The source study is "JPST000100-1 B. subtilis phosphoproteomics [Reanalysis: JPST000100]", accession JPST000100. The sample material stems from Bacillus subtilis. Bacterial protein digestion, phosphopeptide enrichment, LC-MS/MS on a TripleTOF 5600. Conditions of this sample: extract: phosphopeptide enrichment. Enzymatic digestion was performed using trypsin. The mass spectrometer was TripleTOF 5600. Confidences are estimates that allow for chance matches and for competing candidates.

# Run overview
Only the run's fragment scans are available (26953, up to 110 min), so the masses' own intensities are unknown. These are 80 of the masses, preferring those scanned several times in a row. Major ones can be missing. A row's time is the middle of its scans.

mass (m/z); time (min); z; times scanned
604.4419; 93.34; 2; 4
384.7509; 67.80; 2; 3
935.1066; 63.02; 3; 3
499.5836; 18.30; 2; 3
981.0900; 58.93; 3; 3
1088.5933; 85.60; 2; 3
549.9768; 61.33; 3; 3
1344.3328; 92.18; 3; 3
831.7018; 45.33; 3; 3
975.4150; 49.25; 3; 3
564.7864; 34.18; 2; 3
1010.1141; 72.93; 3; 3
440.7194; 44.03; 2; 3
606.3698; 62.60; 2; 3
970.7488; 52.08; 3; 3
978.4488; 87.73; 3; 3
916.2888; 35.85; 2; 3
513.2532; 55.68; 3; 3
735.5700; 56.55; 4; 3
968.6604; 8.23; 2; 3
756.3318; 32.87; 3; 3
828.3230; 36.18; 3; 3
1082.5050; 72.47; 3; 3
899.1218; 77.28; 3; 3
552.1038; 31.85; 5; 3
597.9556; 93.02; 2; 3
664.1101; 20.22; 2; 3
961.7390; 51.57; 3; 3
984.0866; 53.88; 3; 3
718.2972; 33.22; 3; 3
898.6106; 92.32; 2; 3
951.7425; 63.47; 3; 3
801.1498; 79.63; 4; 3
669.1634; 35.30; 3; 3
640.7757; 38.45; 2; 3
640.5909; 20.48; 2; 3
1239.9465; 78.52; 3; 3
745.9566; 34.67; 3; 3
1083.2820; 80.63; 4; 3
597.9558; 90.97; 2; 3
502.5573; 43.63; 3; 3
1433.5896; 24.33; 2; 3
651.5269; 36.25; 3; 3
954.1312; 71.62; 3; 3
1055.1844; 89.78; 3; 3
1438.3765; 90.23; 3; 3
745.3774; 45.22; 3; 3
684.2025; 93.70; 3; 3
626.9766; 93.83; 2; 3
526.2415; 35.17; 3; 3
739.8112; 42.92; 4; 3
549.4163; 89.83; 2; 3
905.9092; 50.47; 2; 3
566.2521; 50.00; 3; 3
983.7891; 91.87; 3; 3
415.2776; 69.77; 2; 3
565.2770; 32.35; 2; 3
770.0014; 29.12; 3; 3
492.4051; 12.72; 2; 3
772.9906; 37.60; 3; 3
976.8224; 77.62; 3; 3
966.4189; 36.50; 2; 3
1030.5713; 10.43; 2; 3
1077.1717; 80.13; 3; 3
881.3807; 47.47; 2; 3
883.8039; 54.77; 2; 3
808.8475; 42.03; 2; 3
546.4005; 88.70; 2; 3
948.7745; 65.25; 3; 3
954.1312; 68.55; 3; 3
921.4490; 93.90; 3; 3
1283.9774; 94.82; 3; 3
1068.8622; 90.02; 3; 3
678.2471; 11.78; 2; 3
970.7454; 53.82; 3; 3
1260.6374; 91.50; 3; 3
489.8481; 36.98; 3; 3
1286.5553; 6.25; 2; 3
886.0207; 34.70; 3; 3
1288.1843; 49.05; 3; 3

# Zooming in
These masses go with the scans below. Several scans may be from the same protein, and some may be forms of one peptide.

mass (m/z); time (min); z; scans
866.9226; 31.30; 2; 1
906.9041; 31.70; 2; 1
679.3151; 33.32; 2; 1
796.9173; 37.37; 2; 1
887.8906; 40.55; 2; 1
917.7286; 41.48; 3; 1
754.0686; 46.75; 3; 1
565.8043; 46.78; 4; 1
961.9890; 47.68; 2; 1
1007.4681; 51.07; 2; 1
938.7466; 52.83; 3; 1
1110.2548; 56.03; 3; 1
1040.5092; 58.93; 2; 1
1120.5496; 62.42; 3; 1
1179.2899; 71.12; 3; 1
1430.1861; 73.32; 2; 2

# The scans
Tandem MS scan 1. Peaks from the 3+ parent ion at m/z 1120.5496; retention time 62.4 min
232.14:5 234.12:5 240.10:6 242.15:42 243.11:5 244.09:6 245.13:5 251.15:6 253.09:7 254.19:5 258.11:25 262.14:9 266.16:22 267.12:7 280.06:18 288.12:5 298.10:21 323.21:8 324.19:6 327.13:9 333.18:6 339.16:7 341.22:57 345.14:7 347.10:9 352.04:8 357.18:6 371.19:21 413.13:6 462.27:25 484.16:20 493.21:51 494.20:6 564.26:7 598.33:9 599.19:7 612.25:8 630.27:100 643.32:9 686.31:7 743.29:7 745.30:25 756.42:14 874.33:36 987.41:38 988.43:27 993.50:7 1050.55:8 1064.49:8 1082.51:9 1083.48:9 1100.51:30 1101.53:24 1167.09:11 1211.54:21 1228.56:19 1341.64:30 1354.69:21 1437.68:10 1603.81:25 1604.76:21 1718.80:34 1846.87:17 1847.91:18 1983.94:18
Ranking:
1. NIIQESQTDAYIHKDYVLQLLEDHC(cam)ADK - 99%
From: Asparagine synthetase [glutamine-hydrolyzing] 1 (asnB, P54420)
What each peak is:
* 240.10 = internal QE-H2O
* 242.15 = internal IQ
* 251.15 = internal IH
* 253.09 = internal DH
* 258.11 = internal QE
* 262.14 = y(2)
* 266.16 = internal HK
* 298.10 = internal HC(cam)
* 323.21 = b(3)-H2O
* 324.19 = b(3)-NH3
* 327.13 = internal QES-H2O
* 333.18 = y(3)
* 341.22 = b(3)
* 345.14 = internal QES
* 347.10 = internal C(cam)AD
* 371.19 = internal IQE
* 484.16 = internal DHC(cam)A
* 493.21 = y(4)
* 598.33 = b(5)
* 612.25 = y(5)-H2O
* 630.27 = y(5)
* 745.30 = y(6)
* 874.33 = y(7)
* 987.41 = y(8)
* 1082.51 = b(10)-H2O
* 1083.48 = b(10)-NH3
* 1100.51 = b(10)
* 1211.54 = y(10)-NH3
* 1228.56 = y(10)
* 1341.64 = y(11)
* 1437.68 = y(24)-NH3 2+
* 1603.81 = y(13)
* 1718.80 = y(14)
* 1846.87 = y(15)
* 1983.94 = y(16)

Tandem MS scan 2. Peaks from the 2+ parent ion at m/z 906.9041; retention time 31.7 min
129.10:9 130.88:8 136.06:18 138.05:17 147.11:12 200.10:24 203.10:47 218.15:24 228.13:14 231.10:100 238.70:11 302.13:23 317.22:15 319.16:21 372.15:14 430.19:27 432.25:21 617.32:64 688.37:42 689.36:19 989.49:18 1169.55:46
Ranking:
1. TEAQVQS(ph)TAEAGQDVAK - 95%
From: Dihydrolipoyllysine-residue acetyltransferase component of pyruvate dehydrogenase complex (pdhC, P21883)
What each peak is:
* 129.10 = y(1)-H2O
* 147.11 = y(1)
* 200.10 = internal AQ
* 203.10 = a(2)
* 218.15 = y(2)
* 228.13 = internal QV
* 231.10 = b(2)
* 302.13 = b(3)
* 317.22 = y(3)
* 372.15 = internal AGQD
* 430.19 = b(4)
* 432.25 = y(4)
* 617.32 = y(6)
* 688.37 = y(7)
* 989.49 = y(10)

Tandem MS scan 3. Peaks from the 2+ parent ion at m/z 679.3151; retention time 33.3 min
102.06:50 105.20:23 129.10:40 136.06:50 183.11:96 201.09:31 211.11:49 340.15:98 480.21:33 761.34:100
Ranking:
1. (pyro)-QVEASVANNEADK - 90%
From: Small ribosomal subunit protein bS20 (rpsT, P21477)
What each peak is:
* 102.06 = imm E
* 129.10 = y(1)-H2O
* 183.11 = a(2)
* 201.09 = internal EA
* 211.11 = b(2)
* 340.15 = b(3)
* 480.21 = b(5)-H2O
* 761.34 = y(7)

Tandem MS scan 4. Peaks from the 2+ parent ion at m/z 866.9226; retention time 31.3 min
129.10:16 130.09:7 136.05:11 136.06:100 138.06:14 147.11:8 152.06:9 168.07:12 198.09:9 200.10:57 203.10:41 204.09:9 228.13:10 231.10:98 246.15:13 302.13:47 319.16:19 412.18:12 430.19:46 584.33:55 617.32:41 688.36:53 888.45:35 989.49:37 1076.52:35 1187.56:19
Against scan 2, this peptide measures about 79.96 Da lighter. Shared peaks include that scan's b(2), b(3), b(4), y(1), y(6), y(7) and y(10).
Ranking:
1. TEAQVQSTAEAGQDVAK - 99%
From: Dihydrolipoyllysine-residue acetyltransferase component of pyruvate dehydrogenase complex (pdhC, P21883)
What each peak is:
* 129.10 = y(1)-H2O
* 130.09 = y(1)-NH3
* 147.11 = y(1)
* 200.10 = internal AQ
* 203.10 = a(2)
* 228.13 = internal QV
* 231.10 = b(2)
* 302.13 = b(3)
* 412.18 = b(4)-H2O
* 430.19 = b(4)
* 617.32 = y(6)
* 688.36 = y(7)
* 888.45 = y(9)
* 989.49 = y(10)
* 1076.52 = y(11)
* 1187.56 = y(12)-NH3

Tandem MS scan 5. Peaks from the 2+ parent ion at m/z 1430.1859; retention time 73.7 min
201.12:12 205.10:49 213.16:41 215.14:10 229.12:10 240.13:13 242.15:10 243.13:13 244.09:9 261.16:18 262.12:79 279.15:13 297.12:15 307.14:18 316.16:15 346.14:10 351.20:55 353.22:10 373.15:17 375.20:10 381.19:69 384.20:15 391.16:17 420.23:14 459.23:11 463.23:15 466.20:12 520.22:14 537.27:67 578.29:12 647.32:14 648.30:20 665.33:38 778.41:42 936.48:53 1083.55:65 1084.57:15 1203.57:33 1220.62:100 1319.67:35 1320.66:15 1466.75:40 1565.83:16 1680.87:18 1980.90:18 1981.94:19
Ranking:
1. GFGFIEVEGQDDVFVHFSAIQGEGFK - 98%
From: Cold shock protein CspB (cspB, P32081)
What each peak is:
* 201.12 = internal EV-CO
* 205.10 = b(2)
* 215.14 = internal IE-CO
* 229.12 = internal EV
* 242.15 = internal IQ
* 243.13 = internal IE
* 261.16 = internal FI
* 262.12 = b(3)
* 351.20 = y(3)
* 391.16 = internal GEGF
* 537.27 = y(5)
* 647.32 = y(6)-H2O
* 648.30 = y(6)-NH3
* 665.33 = y(6)
* 778.41 = y(7)
* 936.48 = y(9)
* 1083.55 = y(10)
* 1203.57 = y(11)-NH3
* 1220.62 = y(11)
* 1319.67 = y(12)
* 1466.75 = y(13)
* 1565.83 = y(14)
* 1680.87 = y(15)

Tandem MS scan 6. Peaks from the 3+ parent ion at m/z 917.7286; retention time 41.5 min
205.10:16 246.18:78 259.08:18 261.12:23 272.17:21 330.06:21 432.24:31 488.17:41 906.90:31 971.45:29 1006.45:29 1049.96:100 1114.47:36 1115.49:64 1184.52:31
Ranking:
1. TAFGM(ox)ESAESAEENRSDQESFGEVK - 60%
From: Uncharacterized protein YpgR (ypgR, P54169), if the peptide is right
What each peak is:
* 205.10 = internal FG
* 246.18 = y(2)
* 432.24 = y(4)
* 1006.45 = y(18) 2+
* 1049.96 = y(19) 2+
* 1114.47 = y(20) 2+

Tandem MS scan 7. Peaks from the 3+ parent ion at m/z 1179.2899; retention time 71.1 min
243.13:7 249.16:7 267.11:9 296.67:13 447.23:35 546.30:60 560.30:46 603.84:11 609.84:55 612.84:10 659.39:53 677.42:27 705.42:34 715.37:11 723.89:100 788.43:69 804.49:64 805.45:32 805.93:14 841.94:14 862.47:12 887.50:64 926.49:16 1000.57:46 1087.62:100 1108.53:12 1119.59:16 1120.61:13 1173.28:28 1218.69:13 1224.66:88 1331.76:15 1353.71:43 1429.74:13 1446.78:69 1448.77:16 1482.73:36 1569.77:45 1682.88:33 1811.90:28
Ranking: no reliable match
Some peaks fit a peptide that may have been co-isolated: RIAHNIVSNNVLDYLELSEEHSLVEIVANSR/3 at m/z 1178.62, with y(4) 447.23, y(5) 546.30, b(6) 705.42, y(7) 788.43, b(7) 804.49, y(8) 887.50, y(9) 1000.57, y(10) 1087.62, y(11) 1224.66, b(12) 1331.76, y(12) 1353.71, b(13) 1446.78, y(15) 1682.88

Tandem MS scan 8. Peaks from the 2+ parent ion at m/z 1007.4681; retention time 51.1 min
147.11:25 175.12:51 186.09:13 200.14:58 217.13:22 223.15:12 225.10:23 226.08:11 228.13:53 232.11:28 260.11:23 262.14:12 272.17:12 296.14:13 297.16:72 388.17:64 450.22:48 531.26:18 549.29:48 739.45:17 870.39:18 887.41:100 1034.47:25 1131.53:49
Ranking:
1. NIC(cam)VIGSC(cam)SM(ox)DLVVTSDK - 90%
From: Ribokinase (rbsK, P36945)
What each peak is:
* 147.11 = y(1)
* 200.14 = a(2)
* 228.13 = b(2)
* 262.14 = y(2)
* 388.17 = b(3)
* 450.22 = y(4)
* 549.29 = y(5)

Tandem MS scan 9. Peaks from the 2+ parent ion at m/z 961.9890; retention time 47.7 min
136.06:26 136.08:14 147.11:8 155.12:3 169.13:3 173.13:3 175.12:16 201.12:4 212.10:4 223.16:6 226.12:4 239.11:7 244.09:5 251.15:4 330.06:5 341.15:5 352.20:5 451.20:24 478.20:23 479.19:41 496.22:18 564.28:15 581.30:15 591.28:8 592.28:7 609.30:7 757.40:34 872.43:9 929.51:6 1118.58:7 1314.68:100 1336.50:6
Ranking:
1. QETHLPVFVDVTHSTGR - 90%
From: Protein AroA(G) (aroA, P39912)
What each peak is:
* 173.13 = internal VT-CO
* 175.12 = y(1)
* 201.12 = internal VT
* 223.16 = internal HL-CO
* 239.11 = internal TH
* 251.15 = internal HL
* 341.15 = b(3)-H2O
* 478.20 = b(4)-H2O
* 479.19 = b(4)-NH3
* 496.22 = b(4)
* 581.30 = a(5)
* 591.28 = b(5)-H2O
* 592.28 = b(5)-NH3
* 609.30 = b(5)
* 757.40 = y(7)
* 872.43 = y(8)
* 1314.68 = y(12)

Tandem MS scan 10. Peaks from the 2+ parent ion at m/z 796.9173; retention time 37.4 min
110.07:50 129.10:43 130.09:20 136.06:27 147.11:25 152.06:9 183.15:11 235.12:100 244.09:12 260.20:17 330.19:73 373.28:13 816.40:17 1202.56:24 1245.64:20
Ranking:
1. HPLAQTADQEELIK - 90%
From: Asparagine synthetase [glutamine-hydrolyzing] 1 (asnB, P54420)
What each peak is:
* 110.07 = imm H
* 129.10 = y(1)-H2O
* 130.09 = y(1)-NH3
* 147.11 = y(1)
* 235.12 = b(2)
* 244.09 = internal DQ
* 260.20 = y(2)
* 330.19 = b(3)-H2O
* 373.28 = y(3)
* 816.40 = b(8)-H2O
* 1202.56 = b(11)-H2O
* 1245.64 = y(11)

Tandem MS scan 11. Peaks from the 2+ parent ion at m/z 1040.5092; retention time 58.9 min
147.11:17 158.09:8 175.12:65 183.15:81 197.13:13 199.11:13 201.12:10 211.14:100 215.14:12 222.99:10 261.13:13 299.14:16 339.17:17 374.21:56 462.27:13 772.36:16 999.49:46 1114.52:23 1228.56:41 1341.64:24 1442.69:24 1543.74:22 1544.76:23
Ranking:
1. PLYYTTINDQVYFASER - 99%
From: Asparagine synthetase [glutamine-hydrolyzing] 1 (asnB, P54420)
What each peak is:
* 158.09 = y(1)-NH3
* 175.12 = y(1)
* 183.15 = a(2)
* 197.13 = internal TI-H2O
* 211.14 = b(2)
* 215.14 = internal TI
* 374.21 = b(3)
* 772.36 = y(6)
* 999.49 = y(8)
* 1114.52 = y(9)
* 1228.56 = y(10)
* 1341.64 = y(11)
* 1442.69 = y(12)
* 1543.74 = y(13)

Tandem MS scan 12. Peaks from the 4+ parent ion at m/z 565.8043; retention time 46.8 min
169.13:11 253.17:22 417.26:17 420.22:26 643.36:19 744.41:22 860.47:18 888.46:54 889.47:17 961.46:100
Ranking:
1. IRFPETSGIGIKPVSEEGTSR - 90%
From: Isocitrate dehydrogenase [NADP] (icd, P39126)
What each peak is:
* 253.17 = b(2)-NH3
* 417.26 = b(3)
* 420.22 = y(4)
* 643.36 = b(5)
* 888.46 = b(8)
* 961.46 = y(9)

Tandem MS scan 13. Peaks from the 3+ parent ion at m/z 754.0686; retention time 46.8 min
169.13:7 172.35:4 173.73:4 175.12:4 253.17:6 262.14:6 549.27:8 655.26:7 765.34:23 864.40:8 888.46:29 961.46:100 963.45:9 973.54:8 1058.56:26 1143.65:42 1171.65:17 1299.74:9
Ranking:
1. IRFPETSGIGIKPVSEEGTSR - 90%
From: Isocitrate dehydrogenase [NADP] (icd, P39126)
What each peak is:
* 175.12 = y(1)
* 253.17 = b(2)-NH3
* 549.27 = y(5)
* 765.34 = y(7)
* 864.40 = y(8)
* 888.46 = b(8)
* 961.46 = y(9)
* 1058.56 = b(10)
* 1143.65 = a(11)
* 1171.65 = b(11)
* 1299.74 = b(12)

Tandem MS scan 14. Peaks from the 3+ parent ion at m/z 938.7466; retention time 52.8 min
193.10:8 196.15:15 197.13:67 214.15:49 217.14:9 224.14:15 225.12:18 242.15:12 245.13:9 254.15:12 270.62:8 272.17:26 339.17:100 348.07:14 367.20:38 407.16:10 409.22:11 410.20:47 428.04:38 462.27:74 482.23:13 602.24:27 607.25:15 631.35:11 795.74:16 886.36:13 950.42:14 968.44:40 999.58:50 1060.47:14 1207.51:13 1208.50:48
Ranking: unknown

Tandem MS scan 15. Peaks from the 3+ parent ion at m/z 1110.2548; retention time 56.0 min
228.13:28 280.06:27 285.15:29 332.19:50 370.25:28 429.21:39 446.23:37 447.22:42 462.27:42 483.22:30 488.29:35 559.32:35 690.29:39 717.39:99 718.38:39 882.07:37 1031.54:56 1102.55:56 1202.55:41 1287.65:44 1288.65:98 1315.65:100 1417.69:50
Ranking:
1. NVADGYAHNFLIKKGLAVEANASNISALNGQK with an M+1 precursor - 55%
2. NVADGYAHNFLIKKGLAVEAN(deam)ASNISALNGQK - 30%
Deamidation and a 13C precursor both add about 1 Da.
From: Large ribosomal subunit protein bL9 (rplI, P37437)
What each peak is (top candidate):
* 228.13 = internal NI
* 285.15 = b(3)
* 332.19 = y(3)
* 429.21 = y(4)-NH3
* 446.23 = y(4)
* 559.32 = y(5)
* 717.39 = y(7)
* 1031.54 = y(10)
* 1202.55 = b(11)
* 1287.65 = y(13)
* 1288.65 = y(13) M+1
* 1315.65 = b(12)

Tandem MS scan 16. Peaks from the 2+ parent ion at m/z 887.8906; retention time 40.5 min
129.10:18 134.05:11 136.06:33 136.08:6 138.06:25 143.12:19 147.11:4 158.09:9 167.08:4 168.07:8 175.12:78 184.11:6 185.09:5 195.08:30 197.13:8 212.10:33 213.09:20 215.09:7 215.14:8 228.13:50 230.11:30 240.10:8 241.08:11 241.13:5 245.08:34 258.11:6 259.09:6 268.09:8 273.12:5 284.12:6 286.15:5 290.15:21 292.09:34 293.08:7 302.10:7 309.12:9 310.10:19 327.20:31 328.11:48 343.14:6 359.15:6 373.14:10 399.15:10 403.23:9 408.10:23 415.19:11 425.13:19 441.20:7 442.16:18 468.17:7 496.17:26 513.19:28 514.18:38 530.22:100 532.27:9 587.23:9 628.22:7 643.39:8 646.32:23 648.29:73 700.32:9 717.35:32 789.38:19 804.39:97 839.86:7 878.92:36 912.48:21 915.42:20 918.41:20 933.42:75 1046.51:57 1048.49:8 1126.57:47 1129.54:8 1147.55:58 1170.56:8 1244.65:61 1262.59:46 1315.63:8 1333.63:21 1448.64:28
Ranking:
1. NPDDADTLESANEIDR - 99%
From: Uncharacterized aminotransferase YhxA (yhxA, P33189)
What each peak is:
* 158.09 = y(1)-NH3
* 175.12 = y(1)
* 184.11 = a(2)
* 185.09 = internal PD-CO
* 195.08 = b(2)-NH3
* 197.13 = internal TL-H2O
* 212.10 = b(2)
* 213.09 = internal PD
* 215.14 = internal TL
* 273.12 = y(2)-NH3
* 290.15 = y(2)
* 302.10 = internal DDA
* 309.12 = b(3)-H2O
* 310.10 = b(3)-NH3
* 328.11 = internal PDD
* 399.15 = internal PDDA
* 403.23 = y(3)
* 425.13 = b(4)-NH3
* 442.16 = b(4)
* 496.17 = b(5)-NH3
* 513.19 = b(5)
* 532.27 = y(4)
* 628.22 = b(6)
* 646.32 = y(5)
* 700.32 = y(6)-NH3
* 717.35 = y(6)
* 804.39 = y(7)
* 915.42 = y(8)-H2O
* 933.42 = y(8)
* 1046.51 = y(9)
* 1129.54 = y(10)-H2O
* 1147.55 = y(10)
* 1262.59 = y(11)
* 1333.63 = y(12)
* 1448.64 = y(13)
Probable second peptide in the scan: REEDGIVLVDQNAC(cam)R/2 at m/z 887.43, with b(2) 286.15, b(3) 415.19, b(4) 530.22, y(5) 648.29, b(8) 912.48, b(10) 1126.57, y(11) 1244.65

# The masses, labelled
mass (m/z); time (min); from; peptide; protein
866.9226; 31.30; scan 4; TEAQVQSTAEAGQDVAK; pdhC
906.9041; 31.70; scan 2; TEAQVQS(ph)TAEAGQDVAK; pdhC
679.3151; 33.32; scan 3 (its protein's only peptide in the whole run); (pyro)-QVEASVANNEADK; rpsT (rests on one peptide)
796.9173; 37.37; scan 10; HPLAQTADQEELIK; asnB
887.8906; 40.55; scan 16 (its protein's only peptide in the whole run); NPDDADTLESANEIDR; yhxA (rests on one peptide)
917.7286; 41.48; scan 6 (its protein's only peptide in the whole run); TAFGM(ox)ESAESAEENRSDQESFGEVK (uncertain); ypgR, if the peptide is right (rests on one peptide)
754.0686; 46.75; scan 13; IRFPETSGIGIKPVSEEGTSR; icd
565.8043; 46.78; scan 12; IRFPETSGIGIKPVSEEGTSR; icd
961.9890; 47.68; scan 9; QETHLPVFVDVTHSTGR; aroA
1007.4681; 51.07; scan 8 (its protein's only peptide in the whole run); NIC(cam)VIGSC(cam)SM(ox)DLVVTSDK; rbsK (rests on one peptide)
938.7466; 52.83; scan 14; unknown; -
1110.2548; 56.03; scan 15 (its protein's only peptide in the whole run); NVADGYAHNFLIKKGLAVEANASNISALNGQK with an M+1 precursor (uncertain); rplI (rests on one peptide)
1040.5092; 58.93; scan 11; PLYYTTINDQVYFASER; asnB
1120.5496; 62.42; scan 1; NIIQESQTDAYIHKDYVLQLLEDHC(cam)ADK; asnB
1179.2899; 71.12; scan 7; unknown; -
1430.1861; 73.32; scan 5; GFGFIEVEGQDDVFVHFSAIQGEGFK; cspB

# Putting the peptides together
- Scans 1, 10 and 11: 3 peptides of Asparagine synthetase [glutamine-hydrolyzing] 1 (asnB, P54420). These scans cover residues 11-24, 148-164 and 565-592 of its 632 residues.